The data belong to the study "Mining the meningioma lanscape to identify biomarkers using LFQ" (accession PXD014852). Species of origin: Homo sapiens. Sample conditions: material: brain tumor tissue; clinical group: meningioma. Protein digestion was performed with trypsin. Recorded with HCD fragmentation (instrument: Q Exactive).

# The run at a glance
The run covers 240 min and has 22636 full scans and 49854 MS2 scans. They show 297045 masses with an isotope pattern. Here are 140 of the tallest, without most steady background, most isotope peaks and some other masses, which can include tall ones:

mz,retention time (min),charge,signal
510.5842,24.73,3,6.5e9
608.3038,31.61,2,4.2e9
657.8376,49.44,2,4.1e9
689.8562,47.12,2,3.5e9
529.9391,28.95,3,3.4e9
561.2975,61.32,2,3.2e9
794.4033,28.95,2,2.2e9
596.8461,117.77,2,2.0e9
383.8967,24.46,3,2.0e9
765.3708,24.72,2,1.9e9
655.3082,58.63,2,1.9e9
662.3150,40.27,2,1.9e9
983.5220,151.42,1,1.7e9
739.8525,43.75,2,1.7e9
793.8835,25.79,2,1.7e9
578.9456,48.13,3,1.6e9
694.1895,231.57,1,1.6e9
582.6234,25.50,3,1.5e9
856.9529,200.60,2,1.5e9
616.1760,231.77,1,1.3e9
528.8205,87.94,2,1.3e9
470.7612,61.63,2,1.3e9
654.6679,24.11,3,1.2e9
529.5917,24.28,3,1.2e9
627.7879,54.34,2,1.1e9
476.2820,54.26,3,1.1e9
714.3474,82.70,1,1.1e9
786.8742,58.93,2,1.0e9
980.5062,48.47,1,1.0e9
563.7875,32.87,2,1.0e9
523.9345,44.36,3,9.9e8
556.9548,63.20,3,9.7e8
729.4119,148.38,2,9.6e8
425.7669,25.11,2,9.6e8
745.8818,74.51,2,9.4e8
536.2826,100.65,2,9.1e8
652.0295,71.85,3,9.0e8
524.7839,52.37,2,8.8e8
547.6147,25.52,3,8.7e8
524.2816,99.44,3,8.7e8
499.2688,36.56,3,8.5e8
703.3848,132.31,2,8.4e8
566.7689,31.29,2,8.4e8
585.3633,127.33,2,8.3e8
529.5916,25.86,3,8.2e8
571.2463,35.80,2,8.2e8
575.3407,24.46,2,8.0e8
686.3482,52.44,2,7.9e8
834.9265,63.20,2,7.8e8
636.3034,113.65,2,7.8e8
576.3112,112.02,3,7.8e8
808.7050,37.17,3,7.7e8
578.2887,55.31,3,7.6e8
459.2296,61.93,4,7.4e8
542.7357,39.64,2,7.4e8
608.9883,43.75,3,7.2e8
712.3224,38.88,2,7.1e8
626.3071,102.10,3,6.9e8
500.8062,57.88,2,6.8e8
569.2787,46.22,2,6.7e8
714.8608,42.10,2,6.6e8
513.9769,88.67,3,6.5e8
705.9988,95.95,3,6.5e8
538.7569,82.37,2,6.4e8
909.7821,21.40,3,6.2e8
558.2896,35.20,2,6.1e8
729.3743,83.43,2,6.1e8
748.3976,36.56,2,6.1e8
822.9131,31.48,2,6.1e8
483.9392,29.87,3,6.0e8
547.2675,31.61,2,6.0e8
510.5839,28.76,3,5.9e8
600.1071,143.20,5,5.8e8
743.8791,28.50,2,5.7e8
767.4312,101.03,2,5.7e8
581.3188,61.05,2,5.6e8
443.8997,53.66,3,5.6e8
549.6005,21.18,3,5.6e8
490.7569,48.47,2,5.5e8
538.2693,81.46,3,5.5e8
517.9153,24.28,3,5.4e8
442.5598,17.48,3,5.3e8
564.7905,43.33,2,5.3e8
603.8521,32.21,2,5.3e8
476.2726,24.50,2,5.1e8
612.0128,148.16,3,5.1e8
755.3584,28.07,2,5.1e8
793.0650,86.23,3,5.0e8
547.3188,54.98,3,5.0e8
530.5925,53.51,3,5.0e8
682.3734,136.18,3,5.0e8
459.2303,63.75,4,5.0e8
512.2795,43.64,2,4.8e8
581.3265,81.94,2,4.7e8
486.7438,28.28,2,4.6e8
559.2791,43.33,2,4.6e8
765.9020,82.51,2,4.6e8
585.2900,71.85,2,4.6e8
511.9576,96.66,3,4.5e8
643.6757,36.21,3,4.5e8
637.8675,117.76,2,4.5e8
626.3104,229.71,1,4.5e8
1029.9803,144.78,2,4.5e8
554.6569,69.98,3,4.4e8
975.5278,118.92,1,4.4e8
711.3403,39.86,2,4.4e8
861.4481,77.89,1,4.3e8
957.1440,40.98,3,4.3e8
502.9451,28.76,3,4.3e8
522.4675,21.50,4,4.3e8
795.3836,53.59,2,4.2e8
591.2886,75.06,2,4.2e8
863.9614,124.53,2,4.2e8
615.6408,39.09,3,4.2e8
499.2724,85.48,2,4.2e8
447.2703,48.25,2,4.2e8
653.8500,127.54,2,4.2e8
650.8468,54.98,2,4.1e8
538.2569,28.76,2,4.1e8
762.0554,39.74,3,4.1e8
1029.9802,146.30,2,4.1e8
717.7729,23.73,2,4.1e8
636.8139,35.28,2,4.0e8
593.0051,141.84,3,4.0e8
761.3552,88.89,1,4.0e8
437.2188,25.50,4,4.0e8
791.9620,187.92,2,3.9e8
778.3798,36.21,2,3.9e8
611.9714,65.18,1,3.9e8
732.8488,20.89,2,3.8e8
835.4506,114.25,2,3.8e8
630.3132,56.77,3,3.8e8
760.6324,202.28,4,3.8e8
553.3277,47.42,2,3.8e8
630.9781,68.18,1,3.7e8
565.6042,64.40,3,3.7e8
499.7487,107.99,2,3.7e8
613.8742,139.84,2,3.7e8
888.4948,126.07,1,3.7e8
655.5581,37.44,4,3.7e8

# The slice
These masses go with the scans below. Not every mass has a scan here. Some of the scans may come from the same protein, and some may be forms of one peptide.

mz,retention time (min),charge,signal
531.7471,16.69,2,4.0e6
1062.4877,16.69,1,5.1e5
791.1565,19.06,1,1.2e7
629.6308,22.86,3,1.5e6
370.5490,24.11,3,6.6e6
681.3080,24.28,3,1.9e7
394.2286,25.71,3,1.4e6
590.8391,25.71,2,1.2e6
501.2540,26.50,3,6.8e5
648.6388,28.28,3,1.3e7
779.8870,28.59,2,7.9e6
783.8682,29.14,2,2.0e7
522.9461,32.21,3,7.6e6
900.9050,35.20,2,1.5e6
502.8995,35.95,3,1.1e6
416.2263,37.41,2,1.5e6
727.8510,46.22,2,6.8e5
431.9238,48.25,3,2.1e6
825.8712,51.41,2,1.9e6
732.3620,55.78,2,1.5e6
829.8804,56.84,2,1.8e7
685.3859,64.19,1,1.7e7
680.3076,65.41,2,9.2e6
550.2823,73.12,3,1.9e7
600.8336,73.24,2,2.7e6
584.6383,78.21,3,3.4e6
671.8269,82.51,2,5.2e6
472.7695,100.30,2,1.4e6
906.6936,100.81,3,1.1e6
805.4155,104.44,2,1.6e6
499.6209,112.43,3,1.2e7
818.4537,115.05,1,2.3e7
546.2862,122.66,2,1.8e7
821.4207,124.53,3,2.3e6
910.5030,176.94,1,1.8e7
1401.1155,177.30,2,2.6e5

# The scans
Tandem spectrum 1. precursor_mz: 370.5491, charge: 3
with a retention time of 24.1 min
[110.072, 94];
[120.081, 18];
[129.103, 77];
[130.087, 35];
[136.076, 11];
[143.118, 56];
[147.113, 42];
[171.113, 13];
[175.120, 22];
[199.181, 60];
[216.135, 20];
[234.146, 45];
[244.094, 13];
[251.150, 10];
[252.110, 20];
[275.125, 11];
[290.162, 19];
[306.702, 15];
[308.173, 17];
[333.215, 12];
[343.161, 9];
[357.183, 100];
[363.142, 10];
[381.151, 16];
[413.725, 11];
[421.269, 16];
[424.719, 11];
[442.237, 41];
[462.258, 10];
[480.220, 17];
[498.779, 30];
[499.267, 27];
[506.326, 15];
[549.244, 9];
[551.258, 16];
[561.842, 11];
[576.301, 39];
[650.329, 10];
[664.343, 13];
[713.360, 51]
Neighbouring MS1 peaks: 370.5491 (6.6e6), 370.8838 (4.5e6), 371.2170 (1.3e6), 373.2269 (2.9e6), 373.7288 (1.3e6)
Match: ILGIHNEVSK, probability 0.99
Protein: Alpha-actinin-1 (ACTN1, P12814)
Marked peaks:
* 110.07 = imm. H
* 129.10 = y1-H2O
* 130.09 = y1-NH3
* 143.12 = internal-LG-CO
* 147.11 = y1
* 171.11 = internal-LG
* 199.18 = a2
* 216.14 = y2-H2O
* 234.15 = y2
* 244.09 = internal-NE
* 251.15 = internal-IH
* 252.11 = internal-HN
* 308.17 = internal-GIH
* 333.22 = y3
* 343.16 = internal-NEV
* 357.18 = y6^2+
* 363.14 = internal-HNE-H2O
* 381.15 = internal-HNE
* 413.73 = y7^2+
* 442.24 = y8^2+
* 462.26 = y4
* 480.22 = internal-HNEV
* 498.78 = y9^2+
* 576.30 = y5
* 713.36 = y6

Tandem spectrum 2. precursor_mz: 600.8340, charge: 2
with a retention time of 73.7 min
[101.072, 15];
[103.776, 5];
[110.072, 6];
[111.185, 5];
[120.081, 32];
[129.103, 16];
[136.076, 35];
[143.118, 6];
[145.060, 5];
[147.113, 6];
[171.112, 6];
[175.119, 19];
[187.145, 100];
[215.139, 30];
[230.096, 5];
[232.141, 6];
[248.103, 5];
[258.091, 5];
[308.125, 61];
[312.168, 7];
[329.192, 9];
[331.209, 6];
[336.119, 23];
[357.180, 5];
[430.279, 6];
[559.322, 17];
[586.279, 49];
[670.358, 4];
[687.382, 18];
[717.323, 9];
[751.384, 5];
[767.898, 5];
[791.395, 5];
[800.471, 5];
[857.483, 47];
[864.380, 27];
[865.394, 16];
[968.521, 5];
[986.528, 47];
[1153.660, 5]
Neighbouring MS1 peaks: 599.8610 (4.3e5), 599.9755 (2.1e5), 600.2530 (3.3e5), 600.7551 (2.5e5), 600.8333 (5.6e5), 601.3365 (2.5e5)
Match: TLEGLQEVVGR, probability 0.99
Protein: EMILIN-1 (EMILIN1, Q9Y6C2)
Marked peaks:
* 101.07 = imm. Q
* 143.12 = internal-GL-CO
* 171.11 = internal-GL
* 175.12 = y1
* 187.15 = a2
* 215.14 = b2
* 232.14 = y2
* 331.21 = y3
* 357.18 = internal-QEV
* 430.28 = y4
* 559.32 = y5
* 670.36 = y6-NH3
* 687.38 = y6
* 800.47 = y7
* 857.48 = y8
* 968.52 = y9-H2O
* 986.53 = y9

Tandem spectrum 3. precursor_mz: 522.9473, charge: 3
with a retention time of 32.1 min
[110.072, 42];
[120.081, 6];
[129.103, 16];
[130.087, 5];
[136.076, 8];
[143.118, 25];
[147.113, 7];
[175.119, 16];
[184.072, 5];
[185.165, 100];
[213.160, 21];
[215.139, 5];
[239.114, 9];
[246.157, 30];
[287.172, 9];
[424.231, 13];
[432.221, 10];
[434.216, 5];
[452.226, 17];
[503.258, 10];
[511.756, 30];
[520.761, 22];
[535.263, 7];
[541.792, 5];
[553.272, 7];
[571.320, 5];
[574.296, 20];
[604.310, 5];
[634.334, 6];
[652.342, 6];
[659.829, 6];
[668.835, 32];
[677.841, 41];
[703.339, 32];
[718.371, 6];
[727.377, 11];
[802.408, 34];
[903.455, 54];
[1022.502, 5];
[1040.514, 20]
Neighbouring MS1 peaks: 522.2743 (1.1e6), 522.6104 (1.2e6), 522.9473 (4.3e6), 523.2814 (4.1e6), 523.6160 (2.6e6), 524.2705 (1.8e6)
Match: LVGSGLHTVEAAGEAR, probability 0.99
Protein: EMILIN-1 (EMILIN1, Q9Y6C2)
Marked peaks:
* 110.07 = imm. H
* 175.12 = y1
* 185.17 = a2
* 213.16 = b2
* 239.11 = internal-HT
* 246.16 = y2
* 432.22 = y4
* 452.23 = y14^3+
* 503.26 = y5
* 511.76 = y10-H2O^2+
* 520.76 = y10^2+
* 574.30 = y6
* 652.34 = b14-H2O^2+
* 668.84 = y14-H2O^2+
* 677.84 = y14^2+
* 703.34 = y7
* 718.37 = y15-H2O^2+
* 727.38 = y15^2+
* 802.41 = y8
* 903.46 = y9
* 1022.50 = y10-H2O
* 1040.51 = y10

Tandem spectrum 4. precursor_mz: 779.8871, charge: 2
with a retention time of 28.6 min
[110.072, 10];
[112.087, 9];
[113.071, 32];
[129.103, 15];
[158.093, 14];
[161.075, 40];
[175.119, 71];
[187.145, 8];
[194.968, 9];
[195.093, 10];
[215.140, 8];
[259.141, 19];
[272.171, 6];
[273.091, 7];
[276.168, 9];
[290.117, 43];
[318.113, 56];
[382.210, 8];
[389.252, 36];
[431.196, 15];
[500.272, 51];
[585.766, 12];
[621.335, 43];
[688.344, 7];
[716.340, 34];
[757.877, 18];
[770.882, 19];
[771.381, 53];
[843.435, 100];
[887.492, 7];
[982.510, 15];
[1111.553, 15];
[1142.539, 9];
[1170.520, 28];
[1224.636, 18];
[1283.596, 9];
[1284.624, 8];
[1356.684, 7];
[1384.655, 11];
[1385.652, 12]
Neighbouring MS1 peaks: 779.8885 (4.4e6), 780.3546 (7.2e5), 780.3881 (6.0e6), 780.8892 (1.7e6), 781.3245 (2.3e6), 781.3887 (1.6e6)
Match: [Carbamidomethyl]-MELERPGGNEITR, probability 0.70 or ME[Carbamidomethyl]LERPGGNEITR, probability 0.05 or something unlisted, probability 0.25
Protein: Fibrinogen alpha chain (FGA, P02671), if the peptide is right
Marked peaks, taking the likeliest candidate:
* 112.09 = imm. R-NH3
* 158.09 = y1-NH3
* 161.08 = a1
* 175.12 = y1
* 187.15 = internal-IT-CO
* 215.14 = internal-IT
* 259.14 = y2-NH3
* 276.17 = y2
* 290.12 = a2
* 318.11 = b2
* 389.25 = y3
* 431.20 = b3
* 500.27 = y9^2+
* 585.77 = b10^2+
* 621.34 = y11^2+
* 688.34 = a5
* 716.34 = b5
* 770.88 = parent-H2O^2+
* 771.38 = parent-NH3^2+
* 843.44 = y8
* 982.51 = y9-NH3
* 1111.55 = y10-NH3
* 1170.52 = b10
* 1224.64 = y11-NH3
* 1384.66 = b12
* 1385.65 = b12 isotope

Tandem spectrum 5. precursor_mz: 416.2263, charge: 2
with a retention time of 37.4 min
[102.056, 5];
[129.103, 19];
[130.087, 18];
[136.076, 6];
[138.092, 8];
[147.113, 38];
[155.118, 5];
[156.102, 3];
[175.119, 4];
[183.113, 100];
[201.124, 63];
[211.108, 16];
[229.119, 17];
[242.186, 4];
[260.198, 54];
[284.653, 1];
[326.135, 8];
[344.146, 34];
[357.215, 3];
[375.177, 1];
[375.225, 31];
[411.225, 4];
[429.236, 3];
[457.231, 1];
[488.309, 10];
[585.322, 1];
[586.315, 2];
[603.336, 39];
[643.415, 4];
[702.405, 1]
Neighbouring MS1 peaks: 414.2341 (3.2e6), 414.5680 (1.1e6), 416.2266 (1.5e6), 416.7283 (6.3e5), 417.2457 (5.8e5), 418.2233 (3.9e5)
Match: EVDIDIK, probability 0.99
Protein: Fibrinogen alpha chain (FGA, P02671)
Marked peaks:
* 102.06 = a1
* 129.10 = y1-H2O
* 130.09 = y1-NH3
* 147.11 = y1
* 201.12 = a2
* 211.11 = b2-H2O
* 229.12 = b2
* 242.19 = y2-H2O
* 260.20 = y2
* 326.14 = b3-H2O
* 344.15 = b3
* 357.22 = y3-H2O
* 375.23 = y3
* 429.24 = a4
* 457.23 = b4
* 488.31 = y4
* 585.32 = y5-H2O
* 586.32 = y5-NH3
* 603.34 = y5
* 702.41 = y6

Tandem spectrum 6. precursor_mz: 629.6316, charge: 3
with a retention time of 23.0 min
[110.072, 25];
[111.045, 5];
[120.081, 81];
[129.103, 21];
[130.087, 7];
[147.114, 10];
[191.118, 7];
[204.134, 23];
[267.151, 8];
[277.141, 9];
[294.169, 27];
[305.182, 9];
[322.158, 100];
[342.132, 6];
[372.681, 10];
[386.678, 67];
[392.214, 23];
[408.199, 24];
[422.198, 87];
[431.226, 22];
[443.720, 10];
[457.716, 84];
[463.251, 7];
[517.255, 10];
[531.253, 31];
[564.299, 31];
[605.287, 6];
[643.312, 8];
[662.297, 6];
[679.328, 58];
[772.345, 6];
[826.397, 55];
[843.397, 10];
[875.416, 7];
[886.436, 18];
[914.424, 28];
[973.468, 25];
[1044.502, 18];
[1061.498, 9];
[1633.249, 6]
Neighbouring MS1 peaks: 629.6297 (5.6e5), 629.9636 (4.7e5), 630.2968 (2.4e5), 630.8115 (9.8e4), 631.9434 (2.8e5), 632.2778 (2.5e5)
Match: HRHPDEAAFFDTASTGK, probability 0.99
Protein: Fibrinogen alpha chain (FGA, P02671)
Marked peaks:
* 110.07 = imm. H
* 120.08 = imm. F
* 129.10 = y1-H2O
* 130.09 = y1-NH3
* 147.11 = y1
* 204.13 = y2
* 277.14 = b2-NH3
* 294.17 = b2
* 305.18 = y3
* 322.16 = b5^2+
* 342.13 = internal-PDE
* 386.68 = b6^2+
* 392.21 = y4
* 422.20 = b7^2+
* 431.23 = b3
* 457.72 = b8^2+
* 463.25 = y5
* 531.25 = b9^2+
* 564.30 = y6
* 643.31 = b5
* 662.30 = b11^2+
* 679.33 = y7
* 772.35 = b6
* 826.40 = y8
* 843.40 = b7
* 875.42 = y16^2+
* 886.44 = a8
* 914.42 = b8
* 973.47 = y9
* 1044.50 = y10
* 1061.50 = b9

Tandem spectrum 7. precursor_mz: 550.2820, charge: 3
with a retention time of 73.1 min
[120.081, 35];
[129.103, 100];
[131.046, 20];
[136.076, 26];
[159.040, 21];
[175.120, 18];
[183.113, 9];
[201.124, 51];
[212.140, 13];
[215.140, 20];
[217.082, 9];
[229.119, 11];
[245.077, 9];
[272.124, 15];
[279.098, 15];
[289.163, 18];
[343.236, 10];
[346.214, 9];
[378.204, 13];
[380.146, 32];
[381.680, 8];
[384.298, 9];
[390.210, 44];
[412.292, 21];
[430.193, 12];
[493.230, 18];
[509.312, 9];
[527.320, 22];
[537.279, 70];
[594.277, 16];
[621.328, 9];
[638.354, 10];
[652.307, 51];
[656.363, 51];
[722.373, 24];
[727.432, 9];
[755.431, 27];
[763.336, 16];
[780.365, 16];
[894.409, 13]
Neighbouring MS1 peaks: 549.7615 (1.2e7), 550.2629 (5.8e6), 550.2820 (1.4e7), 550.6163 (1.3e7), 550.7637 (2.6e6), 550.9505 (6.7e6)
Match: KGLIDEVNQDFTNR, probability 0.99
Protein: Fibrinogen alpha chain (FGA, P02671)
Marked peaks:
* 120.08 = imm. F
* 175.12 = y1
* 201.12 = internal-ID-CO
* 217.08 = internal-DE-CO
* 229.12 = internal-ID
* 245.08 = internal-DE
* 289.16 = y2
* 381.68 = y6-H2O^2+
* 384.30 = a4
* 390.21 = y3
* 412.29 = b4
* 509.31 = b5-H2O
* 527.32 = b5
* 537.28 = y4
* 638.35 = b6-H2O
* 652.31 = y5
* 656.36 = b6
* 727.43 = a7
* 755.43 = b7
* 763.34 = y6-NH3
* 780.37 = y6
* 894.41 = y7

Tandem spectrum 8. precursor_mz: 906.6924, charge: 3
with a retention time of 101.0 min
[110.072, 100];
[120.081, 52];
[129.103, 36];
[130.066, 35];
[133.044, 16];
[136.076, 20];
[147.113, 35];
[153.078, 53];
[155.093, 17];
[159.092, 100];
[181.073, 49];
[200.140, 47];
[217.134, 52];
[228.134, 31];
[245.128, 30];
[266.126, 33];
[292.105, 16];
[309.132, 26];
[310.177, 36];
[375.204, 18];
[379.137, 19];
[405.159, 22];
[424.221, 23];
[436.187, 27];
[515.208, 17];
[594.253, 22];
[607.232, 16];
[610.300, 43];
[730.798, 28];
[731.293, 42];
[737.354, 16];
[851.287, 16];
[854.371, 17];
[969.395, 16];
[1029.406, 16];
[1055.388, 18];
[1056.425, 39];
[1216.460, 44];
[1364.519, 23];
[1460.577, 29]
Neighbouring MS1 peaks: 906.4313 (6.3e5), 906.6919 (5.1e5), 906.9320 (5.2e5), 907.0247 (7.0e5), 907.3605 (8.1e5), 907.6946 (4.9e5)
Match: [Carbamyl]-HQSAC[Carbamidomethyl]KDSDWPFC[Carbamidomethyl]SDEDWNYK, probability 0.80 or something unlisted, probability 0.20
Protein: Fibrinogen alpha chain (FGA, P02671), if the peptide is right
Marked peaks:
* 110.07 = imm. H
* 120.08 = imm. F
* 129.10 = y1-H2O
* 133.04 = imm. C(cam)
* 136.08 = imm. Y
* 147.11 = y1
* 153.08 = a1
* 159.09 = imm. W
* 181.07 = b1
* 217.13 = internal-PF-CO
* 245.13 = internal-PF
* 292.11 = b2-NH3
* 309.13 = b2
* 310.18 = y2
* 379.14 = b3-NH3
* 405.16 = internal-PFC[Carbamidomethyl]
* 424.22 = y3
* 610.30 = y4
* 730.80 = y11^2+
* 731.29 = y11^2+ isotope
* 854.37 = y6
* 969.40 = y7
* 1055.39 = b9-NH3
* 1056.43 = y8
* 1216.46 = y9
* 1460.58 = y11

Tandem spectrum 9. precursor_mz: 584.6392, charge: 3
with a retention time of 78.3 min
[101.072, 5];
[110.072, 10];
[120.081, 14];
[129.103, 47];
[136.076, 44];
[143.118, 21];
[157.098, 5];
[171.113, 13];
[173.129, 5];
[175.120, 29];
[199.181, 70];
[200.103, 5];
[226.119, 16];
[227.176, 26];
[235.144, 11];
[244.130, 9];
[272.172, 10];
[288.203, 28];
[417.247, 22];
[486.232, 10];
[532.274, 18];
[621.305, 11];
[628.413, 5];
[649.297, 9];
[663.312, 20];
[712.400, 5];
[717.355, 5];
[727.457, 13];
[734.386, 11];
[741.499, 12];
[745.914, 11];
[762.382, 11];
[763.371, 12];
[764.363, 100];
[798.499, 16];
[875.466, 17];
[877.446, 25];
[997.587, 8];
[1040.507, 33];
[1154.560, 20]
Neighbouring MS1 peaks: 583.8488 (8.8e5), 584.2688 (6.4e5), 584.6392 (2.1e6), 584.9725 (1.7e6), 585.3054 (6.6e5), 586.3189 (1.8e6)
Match: ILAGDKNYITMDELR, probability 0.99
Protein: Alpha-actinin-1 (ACTN1, P12814)
Marked peaks:
* 136.08 = imm. Y
* 175.12 = y1
* 199.18 = a2
* 227.18 = b2
* 244.13 = internal-DK
* 288.20 = y2
* 417.25 = y3
* 532.27 = y4
* 663.31 = y5
* 712.40 = b7
* 763.37 = y13^2+
* 764.36 = y6
* 875.47 = b8
* 877.45 = y7
* 1040.51 = y8
* 1154.56 = y9

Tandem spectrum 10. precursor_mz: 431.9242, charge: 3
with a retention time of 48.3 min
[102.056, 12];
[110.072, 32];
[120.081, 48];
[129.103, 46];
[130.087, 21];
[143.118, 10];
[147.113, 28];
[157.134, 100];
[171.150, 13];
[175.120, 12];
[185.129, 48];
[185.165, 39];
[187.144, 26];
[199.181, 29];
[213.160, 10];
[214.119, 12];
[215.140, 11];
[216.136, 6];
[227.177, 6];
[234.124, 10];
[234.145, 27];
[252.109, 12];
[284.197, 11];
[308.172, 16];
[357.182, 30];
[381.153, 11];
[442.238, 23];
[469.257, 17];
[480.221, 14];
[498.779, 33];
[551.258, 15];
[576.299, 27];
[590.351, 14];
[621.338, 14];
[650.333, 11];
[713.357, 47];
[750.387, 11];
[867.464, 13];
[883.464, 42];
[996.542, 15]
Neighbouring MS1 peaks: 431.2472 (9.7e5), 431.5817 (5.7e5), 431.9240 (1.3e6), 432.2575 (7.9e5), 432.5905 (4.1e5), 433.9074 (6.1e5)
Relative to scan 1, this peptide measures about 184.13 Da heavier. Recurring here: scan 1's y1, y2, y5, y6, y6^2+, y8^2+ and y9^2+.
Match: LAILGIHNEVSK, probability 0.99
Protein: Alpha-actinin-1 (ACTN1, P12814)
Marked peaks:
* 102.06 = imm. E
* 110.07 = imm. H
* 129.10 = y1-H2O
* 130.09 = y1-NH3
* 147.11 = y1
* 157.13 = a2
* 185.13 = b2
* 199.18 = internal-IL-CO
* 216.14 = y2-H2O
* 227.18 = internal-IL
* 234.15 = y2
* 252.11 = internal-HN
* 284.20 = internal-ILG
* 308.17 = internal-GIH
* 357.18 = y6^2+
* 381.15 = internal-HNE
* 442.24 = y8^2+
* 480.22 = internal-HNEV
* 498.78 = y9^2+
* 576.30 = y5
* 713.36 = y6
* 883.46 = y8
* 996.54 = y9

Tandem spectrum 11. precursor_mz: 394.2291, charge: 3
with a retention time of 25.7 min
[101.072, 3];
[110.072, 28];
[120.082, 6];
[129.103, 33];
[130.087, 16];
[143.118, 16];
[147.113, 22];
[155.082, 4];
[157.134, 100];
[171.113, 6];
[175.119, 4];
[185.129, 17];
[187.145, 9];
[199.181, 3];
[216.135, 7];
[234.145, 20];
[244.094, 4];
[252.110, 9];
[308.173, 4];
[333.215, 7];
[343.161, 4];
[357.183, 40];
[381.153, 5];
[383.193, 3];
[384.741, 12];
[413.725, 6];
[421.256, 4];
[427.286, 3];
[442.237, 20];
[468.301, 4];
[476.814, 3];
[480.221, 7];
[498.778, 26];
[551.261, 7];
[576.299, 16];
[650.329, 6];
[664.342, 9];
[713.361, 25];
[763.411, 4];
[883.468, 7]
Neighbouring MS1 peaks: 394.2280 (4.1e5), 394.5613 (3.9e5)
Compared with scan 1, this peptide measures about 71.04 Da heavier. Recurring here: scan 1's y2, y3, y5, y6, y6^2+, y7^2+, y8^2+ and y9^2+.
Match: AILGIHNEVSK, probability 0.99
Protein: Alpha-actinin-1 (ACTN1, P12814)
Marked peaks:
* 110.07 = imm. H
* 129.10 = y1-H2O
* 130.09 = y1-NH3
* 143.12 = internal-LG-CO
* 147.11 = y1
* 157.13 = a2
* 171.11 = internal-LG
* 185.13 = b2
* 216.14 = y2-H2O
* 234.15 = y2
* 244.09 = internal-NE
* 252.11 = internal-HN
* 308.17 = internal-GIH
* 333.22 = y3
* 343.16 = internal-NEV
* 357.18 = y6^2+
* 381.15 = internal-HNE
* 413.73 = y7^2+
* 421.26 = internal-LGIH
* 442.24 = y8^2+
* 480.22 = internal-HNEV
* 498.78 = y9^2+
* 576.30 = y5
* 713.36 = y6
* 883.47 = y8

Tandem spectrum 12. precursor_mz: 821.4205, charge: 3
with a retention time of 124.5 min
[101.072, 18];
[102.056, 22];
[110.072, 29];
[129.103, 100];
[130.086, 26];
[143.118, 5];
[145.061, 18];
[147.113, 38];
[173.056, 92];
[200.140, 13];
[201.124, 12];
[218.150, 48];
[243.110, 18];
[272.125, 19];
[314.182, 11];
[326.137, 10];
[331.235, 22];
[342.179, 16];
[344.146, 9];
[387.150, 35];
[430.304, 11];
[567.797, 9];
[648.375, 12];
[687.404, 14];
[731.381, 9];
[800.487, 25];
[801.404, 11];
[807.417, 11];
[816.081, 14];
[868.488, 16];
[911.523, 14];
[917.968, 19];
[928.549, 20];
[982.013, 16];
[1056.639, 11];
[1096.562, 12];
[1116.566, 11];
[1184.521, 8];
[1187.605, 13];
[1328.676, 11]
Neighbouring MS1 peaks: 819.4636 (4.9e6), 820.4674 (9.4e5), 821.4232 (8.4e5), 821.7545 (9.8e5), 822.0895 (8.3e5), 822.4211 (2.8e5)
Match: [Carbamyl]-EVDLKDYEDQQKQLEQVIAK, probability 0.90
Protein: Fibrinogen alpha chain (FGA, P02671)
Marked peaks:
* 101.07 = imm. Q
* 102.06 = imm. E
* 129.10 = y1-H2O
* 130.09 = y1-NH3
* 145.06 = a1
* 147.11 = y1
* 173.06 = b1
* 200.14 = y2-H2O
* 201.12 = y2-NH3
* 218.15 = y2
* 272.13 = b2
* 331.24 = y3
* 387.15 = b3
* 430.30 = y4
* 648.38 = y11-NH3^2+
* 687.40 = y6
* 800.49 = y7
* 911.52 = y8-NH3
* 917.97 = y15^2+
* 928.55 = y8
* 982.01 = y16^2+
* 1056.64 = y9

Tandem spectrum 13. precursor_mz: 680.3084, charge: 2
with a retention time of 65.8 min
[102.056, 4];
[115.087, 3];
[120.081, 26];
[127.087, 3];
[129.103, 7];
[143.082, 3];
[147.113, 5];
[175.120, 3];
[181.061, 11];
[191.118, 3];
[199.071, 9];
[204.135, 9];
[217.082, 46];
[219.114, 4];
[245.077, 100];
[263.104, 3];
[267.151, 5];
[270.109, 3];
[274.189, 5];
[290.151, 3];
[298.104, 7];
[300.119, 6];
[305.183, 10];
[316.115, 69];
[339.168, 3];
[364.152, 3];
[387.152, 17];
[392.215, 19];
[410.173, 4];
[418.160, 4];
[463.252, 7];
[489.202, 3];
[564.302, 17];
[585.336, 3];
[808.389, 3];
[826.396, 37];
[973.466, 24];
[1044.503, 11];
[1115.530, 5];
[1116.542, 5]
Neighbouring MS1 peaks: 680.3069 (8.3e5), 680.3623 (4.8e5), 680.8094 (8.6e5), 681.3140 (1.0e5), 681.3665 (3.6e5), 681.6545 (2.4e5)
Against scan 6, this peptide measures about 527.27 Da lighter. Recurring here: scan 6's y2, y3, y4, y5, y6, y8, y9 and y10. Shifted by that mass: scan 6's b6 to 245.08 (b2 here), b8 to 387.15 (b4 here).
Match: DEAAFFDTASTGK, probability 0.99
Protein: Fibrinogen alpha chain (FGA, P02671)
Marked peaks:
* 102.06 = imm. E
* 115.09 = internal-AA-CO
* 120.08 = imm. F
* 129.10 = y1-H2O
* 143.08 = internal-AA
* 147.11 = y1
* 191.12 = internal-AF-CO
* 204.14 = y2
* 217.08 = a2
* 219.11 = internal-AF
* 245.08 = b2
* 263.10 = internal-FD
* 290.15 = internal-AAF
* 298.10 = b3-H2O
* 305.18 = y3
* 316.12 = b3
* 364.15 = internal-FDT
* 387.15 = b4
* 392.22 = y4
* 410.17 = internal-FFD
* 463.25 = y5
* 564.30 = y6
* 808.39 = y8-H2O
* 826.40 = y8
* 973.47 = y9
* 1044.50 = y10
* 1115.53 = y11
* 1116.54 = y11 isotope

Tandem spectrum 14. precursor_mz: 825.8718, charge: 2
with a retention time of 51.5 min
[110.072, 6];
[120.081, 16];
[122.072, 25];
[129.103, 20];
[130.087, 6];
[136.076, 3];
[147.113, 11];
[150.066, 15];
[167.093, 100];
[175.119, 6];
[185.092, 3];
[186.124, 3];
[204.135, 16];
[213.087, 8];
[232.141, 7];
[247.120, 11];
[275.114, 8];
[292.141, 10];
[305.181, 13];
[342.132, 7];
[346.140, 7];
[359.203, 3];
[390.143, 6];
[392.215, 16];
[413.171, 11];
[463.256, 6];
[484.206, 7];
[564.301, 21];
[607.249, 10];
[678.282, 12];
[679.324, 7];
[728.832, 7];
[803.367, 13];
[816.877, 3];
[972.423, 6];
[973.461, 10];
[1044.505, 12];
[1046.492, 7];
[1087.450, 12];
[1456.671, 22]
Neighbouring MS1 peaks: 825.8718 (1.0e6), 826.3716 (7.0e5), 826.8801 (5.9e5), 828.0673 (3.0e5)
Match: [Carbamidomethyl]-HPDEAAFFDTASTGK, probability 0.45 or H[Carbamidomethyl]PDEAAFFDTASTGK, probability 0.45
Protein: Fibrinogen alpha chain (FGA, P02671)
Marked peaks, taking the likeliest candidate:
* 110.07 = imm. H
* 120.08 = imm. F
* 129.10 = y1-H2O
* 130.09 = y1-NH3
* 147.11 = y1
* 167.09 = a1
* 185.09 = internal-PD-CO
* 186.12 = y2-H2O
* 204.14 = y2
* 213.09 = internal-PD
* 292.14 = b2
* 305.18 = y3
* 342.13 = internal-PDE
* 392.22 = y4
* 463.26 = y5
* 484.21 = internal-PDEAA
* 564.30 = y6
* 607.25 = b5
* 678.28 = b6
* 679.32 = y7
* 728.83 = y14^2+
* 816.88 = parent-H2O^2+
* 972.42 = b8
* 973.46 = y9
* 1044.51 = y10
* 1087.45 = b9
* 1456.67 = y14

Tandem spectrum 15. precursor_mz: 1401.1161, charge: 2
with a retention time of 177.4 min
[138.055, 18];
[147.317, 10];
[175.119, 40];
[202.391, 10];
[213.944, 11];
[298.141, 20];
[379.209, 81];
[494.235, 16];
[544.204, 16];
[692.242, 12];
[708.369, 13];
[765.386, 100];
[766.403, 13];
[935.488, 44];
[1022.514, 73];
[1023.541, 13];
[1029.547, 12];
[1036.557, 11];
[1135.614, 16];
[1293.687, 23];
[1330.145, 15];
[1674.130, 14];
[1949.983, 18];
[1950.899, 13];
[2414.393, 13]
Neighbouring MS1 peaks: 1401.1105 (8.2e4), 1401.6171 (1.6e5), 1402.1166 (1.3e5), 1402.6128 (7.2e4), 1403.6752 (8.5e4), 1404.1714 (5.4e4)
Match: TSEDGSDC[Carbamidomethyl]PEAMDLGTLSGIGTLDGFR, probability 0.90
Protein: Fibrinogen alpha chain (FGA, P02671)
Marked peaks:
* 175.12 = y1
* 298.14 = internal-PEA
* 379.21 = y3
* 494.24 = y4
* 544.20 = internal-PEAMD
* 692.24 = b7
* 708.37 = y6
* 765.39 = y7
* 935.49 = y9
* 1022.51 = y10
* 1135.61 = y11
* 1293.69 = y13
* 1949.98 = y19

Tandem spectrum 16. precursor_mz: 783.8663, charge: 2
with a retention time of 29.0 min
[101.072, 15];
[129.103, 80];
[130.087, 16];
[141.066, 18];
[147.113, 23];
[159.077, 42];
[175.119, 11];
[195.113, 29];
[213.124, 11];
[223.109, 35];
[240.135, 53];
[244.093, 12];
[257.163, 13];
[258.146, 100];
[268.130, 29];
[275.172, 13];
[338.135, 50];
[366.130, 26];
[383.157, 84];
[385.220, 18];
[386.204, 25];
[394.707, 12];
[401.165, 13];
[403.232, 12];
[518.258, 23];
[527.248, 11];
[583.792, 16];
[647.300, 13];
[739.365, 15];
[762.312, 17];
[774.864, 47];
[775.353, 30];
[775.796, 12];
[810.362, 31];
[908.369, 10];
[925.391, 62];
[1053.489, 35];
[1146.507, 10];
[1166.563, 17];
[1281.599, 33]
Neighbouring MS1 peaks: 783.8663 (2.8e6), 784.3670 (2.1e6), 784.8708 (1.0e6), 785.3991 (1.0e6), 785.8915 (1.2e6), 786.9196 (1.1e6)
Match: [Carbamidomethyl]-EVDLKDYEDQQK, probability 0.50 or E[Carbamidomethyl]VDLKDYEDQQK, probability 0.15 or something unlisted, probability 0.35
Protein: Fibrinogen alpha chain (FGA, P02671), if the peptide is right
Marked peaks, taking the likeliest candidate:
* 101.07 = imm. Q
* 129.10 = y1-H2O
* 130.09 = y1-NH3
* 147.11 = y1
* 159.08 = a1
* 244.09 = internal-DQ
* 257.16 = y2-H2O
* 258.15 = a2
* 268.13 = b2-H2O
* 275.17 = y2
* 383.16 = b3-H2O
* 385.22 = y3-H2O
* 386.20 = y3-NH3
* 401.17 = b3
* 403.23 = y3
* 518.26 = y4
* 527.25 = y8^2+
* 583.79 = y9^2+
* 647.30 = y5
* 739.37 = b6-H2O
* 774.86 = parent-H2O^2+
* 775.35 = parent-NH3^2+
* 810.36 = y6
* 908.37 = y7-NH3
* 925.39 = y7
* 1053.49 = y8
* 1146.51 = b9-H2O
* 1166.56 = y9
* 1281.60 = y10

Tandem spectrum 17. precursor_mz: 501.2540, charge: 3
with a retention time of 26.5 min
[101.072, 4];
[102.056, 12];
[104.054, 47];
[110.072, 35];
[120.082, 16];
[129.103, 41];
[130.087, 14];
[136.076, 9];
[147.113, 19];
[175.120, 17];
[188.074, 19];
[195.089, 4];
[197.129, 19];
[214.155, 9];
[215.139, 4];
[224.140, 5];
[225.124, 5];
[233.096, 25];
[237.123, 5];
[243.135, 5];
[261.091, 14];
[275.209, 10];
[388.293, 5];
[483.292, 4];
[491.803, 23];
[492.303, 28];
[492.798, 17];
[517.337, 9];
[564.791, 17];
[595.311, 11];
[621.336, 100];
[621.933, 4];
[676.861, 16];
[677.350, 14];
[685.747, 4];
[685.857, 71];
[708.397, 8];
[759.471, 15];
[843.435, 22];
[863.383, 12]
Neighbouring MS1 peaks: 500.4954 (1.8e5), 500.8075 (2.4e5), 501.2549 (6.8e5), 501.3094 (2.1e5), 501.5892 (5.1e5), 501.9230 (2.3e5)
Match: MELERPGGNEITR, probability 0.90
Protein: Fibrinogen alpha chain (FGA, P02671)
Marked peaks:
* 102.06 = imm. E
* 104.05 = imm. M
* 175.12 = y1
* 197.13 = internal-IT-H2O
* 215.14 = internal-IT
* 225.12 = internal-EL-H2O
* 233.10 = a2
* 243.14 = internal-EL
* 261.09 = b2
* 564.79 = y10^2+
* 621.34 = y11^2+
* 677.35 = y12-NH3^2+
* 685.86 = y12^2+
* 843.44 = y8

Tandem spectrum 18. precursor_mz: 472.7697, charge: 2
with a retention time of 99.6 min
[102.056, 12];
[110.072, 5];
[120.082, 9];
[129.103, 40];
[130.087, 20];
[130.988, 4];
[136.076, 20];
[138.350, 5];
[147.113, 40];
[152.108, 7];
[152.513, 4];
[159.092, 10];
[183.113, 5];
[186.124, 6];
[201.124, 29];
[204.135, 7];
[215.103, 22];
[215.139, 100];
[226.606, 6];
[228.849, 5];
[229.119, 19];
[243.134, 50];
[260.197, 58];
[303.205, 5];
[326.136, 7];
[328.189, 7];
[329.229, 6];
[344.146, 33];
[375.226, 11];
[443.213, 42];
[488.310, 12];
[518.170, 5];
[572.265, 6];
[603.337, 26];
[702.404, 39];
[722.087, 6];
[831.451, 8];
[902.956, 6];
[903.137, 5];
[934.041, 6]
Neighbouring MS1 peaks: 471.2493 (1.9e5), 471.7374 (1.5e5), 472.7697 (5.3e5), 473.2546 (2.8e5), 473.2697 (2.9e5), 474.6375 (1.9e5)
Against scan 5, this peptide measures about 113.09 Da heavier. Shared peaks include that scan's y1, y2, y3, y4, y5 and y6.
Match: LEVDIDIK, probability 0.99
Protein: Fibrinogen alpha chain (FGA, P02671)
Marked peaks:
* 102.06 = imm. E
* 129.10 = y1-H2O
* 130.09 = y1-NH3
* 147.11 = y1
* 201.12 = internal-EV-CO
* 215.10 = internal-VD
* 215.14 = a2
* 229.12 = internal-EV
* 243.13 = b2
* 260.20 = y2
* 326.14 = internal-EVD-H2O
* 328.19 = internal-VDI
* 344.15 = internal-EVD
* 375.23 = y3
* 443.21 = internal-VDID
* 488.31 = y4
* 603.34 = y5
* 702.40 = y6
* 831.45 = y7

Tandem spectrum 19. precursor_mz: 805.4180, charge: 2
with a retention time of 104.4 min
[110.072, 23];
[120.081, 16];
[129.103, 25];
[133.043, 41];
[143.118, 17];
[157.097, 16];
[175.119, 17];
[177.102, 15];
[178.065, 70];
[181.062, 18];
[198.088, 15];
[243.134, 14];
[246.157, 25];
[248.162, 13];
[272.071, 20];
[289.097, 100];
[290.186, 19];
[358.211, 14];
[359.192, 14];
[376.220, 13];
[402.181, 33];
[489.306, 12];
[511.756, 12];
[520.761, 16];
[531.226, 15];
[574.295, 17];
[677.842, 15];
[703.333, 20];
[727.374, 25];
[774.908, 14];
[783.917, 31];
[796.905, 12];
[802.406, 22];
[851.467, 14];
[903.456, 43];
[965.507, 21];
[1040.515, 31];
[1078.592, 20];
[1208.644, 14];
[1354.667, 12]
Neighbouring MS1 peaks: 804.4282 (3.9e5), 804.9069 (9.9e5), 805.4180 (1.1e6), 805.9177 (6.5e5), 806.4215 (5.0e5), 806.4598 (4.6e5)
Compared with scan 3, the neutral mass is about 43.00 Da heavier. Shared peaks include scan 3's y6, y7, y8, y9, y10, y10^2+, y14^2+ and y15^2+.
Match: [Carbamyl]-LVGSGLHTVEAAGEAR, probability 0.90
Protein: EMILIN-1 (EMILIN1, Q9Y6C2)
Marked peaks:
* 110.07 = imm. H
* 129.10 = a1
* 157.10 = b1
* 175.12 = y1
* 246.16 = y2
* 511.76 = y10-H2O^2+
* 520.76 = y10^2+
* 574.30 = y6
* 677.84 = y14^2+
* 703.33 = y7
* 727.37 = y15^2+
* 796.91 = parent-NH3^2+
* 802.41 = y8
* 903.46 = y9
* 1040.52 = y10
* 1354.67 = y14

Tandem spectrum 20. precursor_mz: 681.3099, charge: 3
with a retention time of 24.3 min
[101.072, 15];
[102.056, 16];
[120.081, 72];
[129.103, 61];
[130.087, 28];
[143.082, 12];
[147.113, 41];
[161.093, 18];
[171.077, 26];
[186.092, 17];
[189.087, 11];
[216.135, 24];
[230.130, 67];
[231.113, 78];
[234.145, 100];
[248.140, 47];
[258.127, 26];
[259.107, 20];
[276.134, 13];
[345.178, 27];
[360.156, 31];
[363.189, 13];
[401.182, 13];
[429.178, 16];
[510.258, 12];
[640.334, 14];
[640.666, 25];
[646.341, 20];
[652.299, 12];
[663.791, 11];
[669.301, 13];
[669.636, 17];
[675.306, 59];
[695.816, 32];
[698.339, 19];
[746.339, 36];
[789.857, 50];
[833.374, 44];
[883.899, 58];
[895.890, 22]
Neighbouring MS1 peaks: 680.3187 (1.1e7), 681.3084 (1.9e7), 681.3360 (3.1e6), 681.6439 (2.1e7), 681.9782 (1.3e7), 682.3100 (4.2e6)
Match: QFTSSTSYNRGDSTFESK, probability 0.99
Protein: Fibrinogen alpha chain (FGA, P02671)
Marked peaks:
* 101.07 = a1
* 102.06 = imm. E
* 120.08 = imm. F
* 129.10 = y1-H2O
* 130.09 = y1-NH3
* 147.11 = y1
* 161.09 = internal-TS-CO
* 171.08 = internal-TS-H2O
* 189.09 = internal-TS
* 216.14 = y2-H2O
* 234.15 = y2
* 248.14 = a2
* 258.13 = b2-H2O
* 259.11 = b2-NH3
* 276.13 = b2
* 345.18 = y3-H2O
* 360.16 = b3-NH3
* 363.19 = y3
* 510.26 = y4
* 652.30 = b6
* 663.79 = b12-H2O^2+
* 675.31 = parent-H2O^3+
* 695.82 = y12^2+
* 698.34 = y6
* 746.34 = y13^2+
* 789.86 = y14^2+
* 833.37 = y15^2+
* 883.90 = y16^2+
* 895.89 = b16-H2O^2+

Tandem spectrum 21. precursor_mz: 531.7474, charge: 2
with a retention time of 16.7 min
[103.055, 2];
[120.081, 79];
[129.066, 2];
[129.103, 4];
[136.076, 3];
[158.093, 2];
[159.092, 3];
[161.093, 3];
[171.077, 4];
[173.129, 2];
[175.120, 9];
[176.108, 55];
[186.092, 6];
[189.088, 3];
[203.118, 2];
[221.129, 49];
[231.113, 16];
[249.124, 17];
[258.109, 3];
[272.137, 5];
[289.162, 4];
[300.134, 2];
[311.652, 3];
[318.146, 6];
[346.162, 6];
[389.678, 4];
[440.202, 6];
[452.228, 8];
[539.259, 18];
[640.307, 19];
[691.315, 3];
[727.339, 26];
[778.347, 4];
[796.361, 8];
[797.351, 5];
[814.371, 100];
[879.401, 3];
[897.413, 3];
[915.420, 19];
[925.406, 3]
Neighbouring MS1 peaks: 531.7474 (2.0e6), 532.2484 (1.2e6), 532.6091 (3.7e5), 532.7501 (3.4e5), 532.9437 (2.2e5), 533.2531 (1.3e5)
Match: FTSSTSYNR, probability 0.99
Protein: Fibrinogen alpha chain (FGA, P02671)
Marked peaks:
* 120.08 = imm. F
* 136.08 = imm. Y
* 158.09 = y1-NH3
* 161.09 = internal-TS-CO
* 171.08 = internal-TS-H2O
* 175.12 = y1
* 189.09 = internal-TS
* 221.13 = a2
* 231.11 = b2-H2O
* 249.12 = b2
* 272.14 = y2-NH3
* 289.16 = y2
* 311.65 = y5-H2O^2+
* 318.15 = b3-H2O
* 452.23 = y3
* 539.26 = y4
* 640.31 = y5
* 727.34 = y6
* 796.36 = y7-H2O
* 797.35 = y7-NH3
* 814.37 = y7
* 897.41 = y8-H2O
* 915.42 = y8

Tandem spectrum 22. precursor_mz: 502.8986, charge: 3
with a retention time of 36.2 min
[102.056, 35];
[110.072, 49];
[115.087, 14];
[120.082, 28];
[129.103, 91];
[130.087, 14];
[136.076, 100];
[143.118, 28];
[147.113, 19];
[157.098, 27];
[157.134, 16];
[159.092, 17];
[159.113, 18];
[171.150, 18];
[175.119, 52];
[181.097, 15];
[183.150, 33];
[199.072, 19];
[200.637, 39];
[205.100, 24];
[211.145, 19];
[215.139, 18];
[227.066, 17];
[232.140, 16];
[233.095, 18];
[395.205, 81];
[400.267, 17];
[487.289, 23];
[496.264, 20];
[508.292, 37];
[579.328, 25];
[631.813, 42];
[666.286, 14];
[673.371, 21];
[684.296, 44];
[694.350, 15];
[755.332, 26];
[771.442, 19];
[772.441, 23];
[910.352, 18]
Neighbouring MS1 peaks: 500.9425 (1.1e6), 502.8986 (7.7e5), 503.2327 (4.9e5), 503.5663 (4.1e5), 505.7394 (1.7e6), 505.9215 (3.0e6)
Match: EDPRDAEDAIYGR, probability 0.99
Protein: Serine/arginine-rich splicing factor 9 (SRSF9, Q13242)
Marked peaks:
* 102.06 = a1
* 136.08 = imm. Y
* 175.12 = y1
* 227.07 = b2-H2O
* 232.14 = y2
* 395.21 = y3
* 508.29 = y4
* 579.33 = y5
* 631.81 = y11^2+
* 666.29 = b6-H2O
* 684.30 = b6
* 694.35 = y6
* 910.35 = b8-H2O

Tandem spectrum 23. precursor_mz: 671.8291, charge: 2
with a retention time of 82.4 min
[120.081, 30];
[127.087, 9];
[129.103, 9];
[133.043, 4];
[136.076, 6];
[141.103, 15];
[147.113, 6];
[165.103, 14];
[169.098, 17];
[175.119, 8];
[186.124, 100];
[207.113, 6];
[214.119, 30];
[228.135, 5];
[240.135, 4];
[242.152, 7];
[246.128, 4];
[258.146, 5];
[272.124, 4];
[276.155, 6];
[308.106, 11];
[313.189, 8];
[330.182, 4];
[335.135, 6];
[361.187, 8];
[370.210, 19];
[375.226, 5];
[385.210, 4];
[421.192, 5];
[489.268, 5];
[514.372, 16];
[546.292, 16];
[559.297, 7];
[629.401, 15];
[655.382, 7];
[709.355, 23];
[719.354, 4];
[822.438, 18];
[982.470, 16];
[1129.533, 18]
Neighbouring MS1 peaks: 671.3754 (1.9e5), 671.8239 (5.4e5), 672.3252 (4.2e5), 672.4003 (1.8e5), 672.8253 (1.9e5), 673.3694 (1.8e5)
Match: NVFC[Carbamidomethyl]LYGNVEK, probability 0.99
Protein: Heterogeneous nuclear ribonucleoprotein L (HNRNPL, P14866)
Marked peaks:
* 120.08 = imm. F
* 129.10 = y1-H2O
* 133.04 = imm. C(cam)
* 136.08 = imm. Y
* 147.11 = y1
* 186.12 = a2
* 214.12 = b2
* 258.15 = y2-H2O
* 276.16 = y2
* 308.11 = internal-FC[Carbamidomethyl]
* 335.14 = internal-YGN
* 361.19 = b3
* 375.23 = y3
* 421.19 = internal-FC[Carbamidomethyl]L
* 489.27 = y4
* 546.29 = y5
* 709.36 = y6
* 822.44 = y7
* 982.47 = y8
* 1129.53 = y9

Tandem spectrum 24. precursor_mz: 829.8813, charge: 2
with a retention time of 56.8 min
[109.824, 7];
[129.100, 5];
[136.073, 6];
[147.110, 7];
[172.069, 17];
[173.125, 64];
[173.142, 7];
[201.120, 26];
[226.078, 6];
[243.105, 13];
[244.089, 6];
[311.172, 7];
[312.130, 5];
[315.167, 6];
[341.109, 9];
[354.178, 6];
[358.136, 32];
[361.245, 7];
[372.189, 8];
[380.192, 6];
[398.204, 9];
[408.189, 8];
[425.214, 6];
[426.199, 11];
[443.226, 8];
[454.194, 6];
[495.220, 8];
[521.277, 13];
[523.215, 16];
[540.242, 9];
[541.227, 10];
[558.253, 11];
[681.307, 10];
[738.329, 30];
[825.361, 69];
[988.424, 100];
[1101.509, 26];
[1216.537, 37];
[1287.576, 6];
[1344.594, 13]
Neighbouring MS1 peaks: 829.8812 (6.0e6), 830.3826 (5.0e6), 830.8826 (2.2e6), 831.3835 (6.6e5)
Match: SLNGADIYSGC[Carbamidomethyl]C[Carbamidomethyl]TLK, probability 0.99
Protein: Heterogeneous nuclear ribonucleoprotein L (HNRNPL, P14866)
Marked peaks:
* 315.17 = b3
* 354.18 = b4-H2O
* 358.14 = internal-NGAD
* 361.25 = y3
* 372.19 = b4
* 425.21 = b5-H2O
* 426.20 = b5-NH3
* 443.23 = b5
* 521.28 = y4
* 540.24 = b6-H2O
* 541.23 = b6-NH3
* 558.25 = b6
* 681.31 = y5
* 738.33 = y6
* 825.36 = y7
* 988.42 = y8
* 1101.51 = y9
* 1216.54 = y10
* 1287.58 = y11
* 1344.59 = y12

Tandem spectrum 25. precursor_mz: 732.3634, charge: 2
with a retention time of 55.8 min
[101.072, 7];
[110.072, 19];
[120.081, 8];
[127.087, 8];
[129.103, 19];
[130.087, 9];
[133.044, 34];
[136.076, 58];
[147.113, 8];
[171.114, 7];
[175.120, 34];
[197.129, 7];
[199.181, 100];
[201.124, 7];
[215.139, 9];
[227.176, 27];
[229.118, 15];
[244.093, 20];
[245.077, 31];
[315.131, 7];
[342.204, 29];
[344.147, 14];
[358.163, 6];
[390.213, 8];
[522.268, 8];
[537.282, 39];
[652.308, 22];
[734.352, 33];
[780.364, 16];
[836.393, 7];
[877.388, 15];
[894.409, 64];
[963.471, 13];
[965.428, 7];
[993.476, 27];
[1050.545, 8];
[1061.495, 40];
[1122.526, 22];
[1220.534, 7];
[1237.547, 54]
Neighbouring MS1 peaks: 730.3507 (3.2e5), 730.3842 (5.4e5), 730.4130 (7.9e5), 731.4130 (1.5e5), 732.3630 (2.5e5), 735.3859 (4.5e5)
Relative to scan 7, this peptide measures about 185.11 Da lighter. The peaks in common include that scan's y1, y3, y4, y5, y6 and y7. Shifted by that mass: scan 7's b4 to 227.18 (b2 here), b5 to 342.20 (b3 here).
Match: LIDEVNQDFTNR, probability 0.99
Protein: Fibrinogen alpha chain (FGA, P02671)
Marked peaks:
* 101.07 = imm. Q
* 120.08 = imm. F
* 175.12 = y1
* 199.18 = a2
* 201.12 = internal-ID-CO
* 227.18 = b2
* 229.12 = internal-ID
* 244.09 = internal-QD
* 245.08 = internal-DE
* 342.20 = b3
* 344.15 = internal-DEV
* 358.16 = internal-IDE
* 390.21 = y3
* 537.28 = y4
* 652.31 = y5
* 780.36 = y6
* 877.39 = y7-NH3
* 894.41 = y7
* 993.48 = y8
* 1122.53 = y9
* 1220.53 = y10-NH3
* 1237.55 = y10

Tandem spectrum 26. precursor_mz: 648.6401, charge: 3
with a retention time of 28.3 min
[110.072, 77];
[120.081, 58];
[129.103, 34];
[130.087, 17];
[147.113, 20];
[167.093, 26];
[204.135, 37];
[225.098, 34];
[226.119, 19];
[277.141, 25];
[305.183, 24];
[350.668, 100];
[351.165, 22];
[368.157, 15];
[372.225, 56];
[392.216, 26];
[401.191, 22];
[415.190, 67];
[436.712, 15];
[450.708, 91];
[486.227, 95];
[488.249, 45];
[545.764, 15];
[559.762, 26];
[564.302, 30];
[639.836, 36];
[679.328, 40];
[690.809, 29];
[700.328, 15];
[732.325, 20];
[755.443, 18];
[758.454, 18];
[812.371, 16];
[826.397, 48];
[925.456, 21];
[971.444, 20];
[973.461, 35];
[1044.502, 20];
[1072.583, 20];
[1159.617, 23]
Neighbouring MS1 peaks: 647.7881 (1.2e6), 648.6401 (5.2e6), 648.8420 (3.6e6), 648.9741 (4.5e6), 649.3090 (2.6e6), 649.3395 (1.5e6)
Match: HRH[Carbamidomethyl]PDEAAFFDTASTGK, probability 0.45 or [Carbamidomethyl]-HRHPDEAAFFDTASTGK, probability 0.15 or H[Carbamidomethyl]RHPDEAAFFDTASTGK, probability 0.10 or something unlisted, probability 0.30
Protein: Fibrinogen alpha chain (FGA, P02671), if the peptide is right
Marked peaks, taking the likeliest candidate:
* 110.07 = imm. H
* 120.08 = imm. F
* 129.10 = y1-H2O
* 130.09 = y1-NH3
* 147.11 = y1
* 204.14 = y2
* 277.14 = b2-NH3
* 305.18 = y3
* 350.67 = b5^2+
* 392.22 = y4
* 415.19 = b6^2+
* 450.71 = b7^2+
* 486.23 = b8^2+
* 488.25 = b3
* 559.76 = b9^2+
* 564.30 = y6
* 679.33 = y7
* 690.81 = b11^2+
* 700.33 = b5
* 732.33 = b12-H2O^2+
* 826.40 = y8
* 971.44 = b8
* 973.46 = y9
* 1044.50 = y10

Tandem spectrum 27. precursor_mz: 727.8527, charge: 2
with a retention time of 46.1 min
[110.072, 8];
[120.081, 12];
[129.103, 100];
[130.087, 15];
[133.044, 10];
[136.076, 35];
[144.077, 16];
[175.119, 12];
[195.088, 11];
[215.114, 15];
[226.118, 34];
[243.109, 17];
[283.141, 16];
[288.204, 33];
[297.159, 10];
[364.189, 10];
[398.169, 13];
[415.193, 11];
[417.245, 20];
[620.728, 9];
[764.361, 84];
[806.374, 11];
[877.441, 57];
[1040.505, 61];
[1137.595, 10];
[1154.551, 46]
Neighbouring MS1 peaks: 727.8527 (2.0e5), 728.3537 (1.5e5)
Relative to scan 9, the neutral mass is about 297.20 Da lighter. The peaks in common include that scan's y1, y2, y3, y6, y7, y8 and y9. Moved by the same mass: scan 9's b7 to 415.19 (b4 here).
Match: GDKNYITMDELR, probability 0.99
Protein: Alpha-actinin-1 (ACTN1, P12814)
Marked peaks:
* 136.08 = imm. Y
* 175.12 = y1
* 283.14 = b3-H2O
* 288.20 = y2
* 398.17 = b4-NH3
* 415.19 = b4
* 417.25 = y3
* 764.36 = y6
* 877.44 = y7
* 1040.51 = y8
* 1154.55 = y9

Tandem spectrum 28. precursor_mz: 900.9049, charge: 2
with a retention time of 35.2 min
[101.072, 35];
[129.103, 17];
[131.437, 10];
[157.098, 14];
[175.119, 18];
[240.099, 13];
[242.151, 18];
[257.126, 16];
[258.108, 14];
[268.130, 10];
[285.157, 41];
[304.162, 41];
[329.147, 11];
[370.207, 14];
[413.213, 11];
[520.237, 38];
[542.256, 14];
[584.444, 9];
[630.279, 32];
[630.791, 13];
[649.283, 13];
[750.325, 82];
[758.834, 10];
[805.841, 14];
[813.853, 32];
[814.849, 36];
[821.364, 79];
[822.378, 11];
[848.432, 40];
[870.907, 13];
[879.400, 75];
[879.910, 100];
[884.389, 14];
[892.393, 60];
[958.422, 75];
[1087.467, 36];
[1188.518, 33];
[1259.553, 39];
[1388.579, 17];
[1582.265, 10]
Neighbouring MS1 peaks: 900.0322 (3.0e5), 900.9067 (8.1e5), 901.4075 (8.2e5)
Match: [Carbamyl]-LQQEATEHATESEER, probability 0.85 or something unlisted, probability 0.15
Protein: EMILIN-1 (EMILIN1, Q9Y6C2)
Marked peaks:
* 101.07 = imm. Q
* 129.10 = a1
* 157.10 = b1
* 175.12 = y1
* 240.10 = internal-QE-H2O
* 257.13 = internal-QQ
* 258.11 = internal-QE
* 268.13 = b2-NH3
* 285.16 = b2
* 304.16 = y2
* 329.15 = internal-QEA
* 413.21 = b3
* 520.24 = y4
* 542.26 = b4
* 630.28 = y11^2+
* 649.28 = y5
* 750.33 = y6
* 758.83 = y13^2+
* 813.85 = b14^2+
* 821.36 = y7
* 892.39 = parent-NH3^2+
* 958.42 = y8
* 1087.47 = y9
* 1188.52 = y10
* 1259.55 = y11
* 1388.58 = y12

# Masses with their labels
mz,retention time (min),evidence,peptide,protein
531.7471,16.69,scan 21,FTSSTSYNR,FGA
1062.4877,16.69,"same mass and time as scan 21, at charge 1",FTSSTSYNR,FGA
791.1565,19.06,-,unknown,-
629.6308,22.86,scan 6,HRHPDEAAFFDTASTGK,FGA
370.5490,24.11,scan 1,ILGIHNEVSK,ACTN1
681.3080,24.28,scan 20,QFTSSTSYNRGDSTFESK,FGA
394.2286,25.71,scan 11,AILGIHNEVSK,ACTN1
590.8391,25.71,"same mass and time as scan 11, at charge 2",AILGIHNEVSK,ACTN1
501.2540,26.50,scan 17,MELERPGGNEITR,FGA
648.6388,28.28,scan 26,HRH[Carbamidomethyl]PDEAAFFDTASTGK (only a guess),"FGA, if the peptide is right"
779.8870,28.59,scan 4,[Carbamidomethyl]-MELERPGGNEITR (uncertain),"FGA, if the peptide is right"
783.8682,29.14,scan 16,[Carbamidomethyl]-EVDLKDYEDQQK (only a guess),"FGA, if the peptide is right"
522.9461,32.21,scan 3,LVGSGLHTVEAAGEAR,EMILIN1
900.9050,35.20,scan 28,[Carbamyl]-LQQEATEHATESEER,EMILIN1
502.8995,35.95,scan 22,EDPRDAEDAIYGR,SRSF9
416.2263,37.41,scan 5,EVDIDIK,FGA
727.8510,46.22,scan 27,GDKNYITMDELR,ACTN1
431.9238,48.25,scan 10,LAILGIHNEVSK,ACTN1
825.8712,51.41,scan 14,[Carbamidomethyl]-HPDEAAFFDTASTGK (site uncertain),FGA
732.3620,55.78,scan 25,LIDEVNQDFTNR,FGA
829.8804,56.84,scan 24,SLNGADIYSGC[Carbamidomethyl]C[Carbamidomethyl]TLK,HNRNPL
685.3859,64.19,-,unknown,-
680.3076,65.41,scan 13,DEAAFFDTASTGK,FGA
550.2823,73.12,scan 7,KGLIDEVNQDFTNR,FGA
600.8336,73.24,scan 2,TLEGLQEVVGR,EMILIN1
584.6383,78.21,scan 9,ILAGDKNYITMDELR,ACTN1
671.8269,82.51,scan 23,NVFC[Carbamidomethyl]LYGNVEK,HNRNPL
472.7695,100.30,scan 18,LEVDIDIK,FGA
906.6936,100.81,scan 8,[Carbamyl]-HQSAC[Carbamidomethyl]KDSDWPFC[Carbamidomethyl]SDEDWNYK (uncertain),"FGA, if the peptide is right"
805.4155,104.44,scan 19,[Carbamyl]-LVGSGLHTVEAAGEAR,EMILIN1
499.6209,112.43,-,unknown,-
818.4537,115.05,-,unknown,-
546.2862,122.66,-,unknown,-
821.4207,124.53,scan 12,[Carbamyl]-EVDLKDYEDQQKQLEQVIAK,FGA
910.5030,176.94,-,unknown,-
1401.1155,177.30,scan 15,TSEDGSDC[Carbamidomethyl]PEAMDLGTLSGIGTLDGFR,FGA

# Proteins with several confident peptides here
- Scans 1, 9, 10, 11 and 27: 5 peptides of Alpha-actinin-1 (ACTN1, P12814). These scans cover residues 566-577 and 835-849 of its 892 residues.
- Scans 2, 3, 19 and 28: 3 peptides of EMILIN-1 (EMILIN1, Q9Y6C2). These scans cover residues 513-528, 531-541 and 692-706 of its 1016 residues.
- Scans 5, 6, 7, 12, 13, 14, 15, 17, 18, 20, 21 and 25: 12 peptides of Fibrinogen alpha chain (FGA, P02671). These scans cover residues 71-84, 169-176, 191-210, 259-271, 484-527 and 582-599 of its 866 residues. Scans 4, 8, 16 and 26 may belong here too.
- Scans 23 and 24: 2 peptides of Heterogeneous nuclear ribonucleoprotein L (HNRNPL, P14866). These scans cover residues 250-264 and 401-411 of its 589 residues.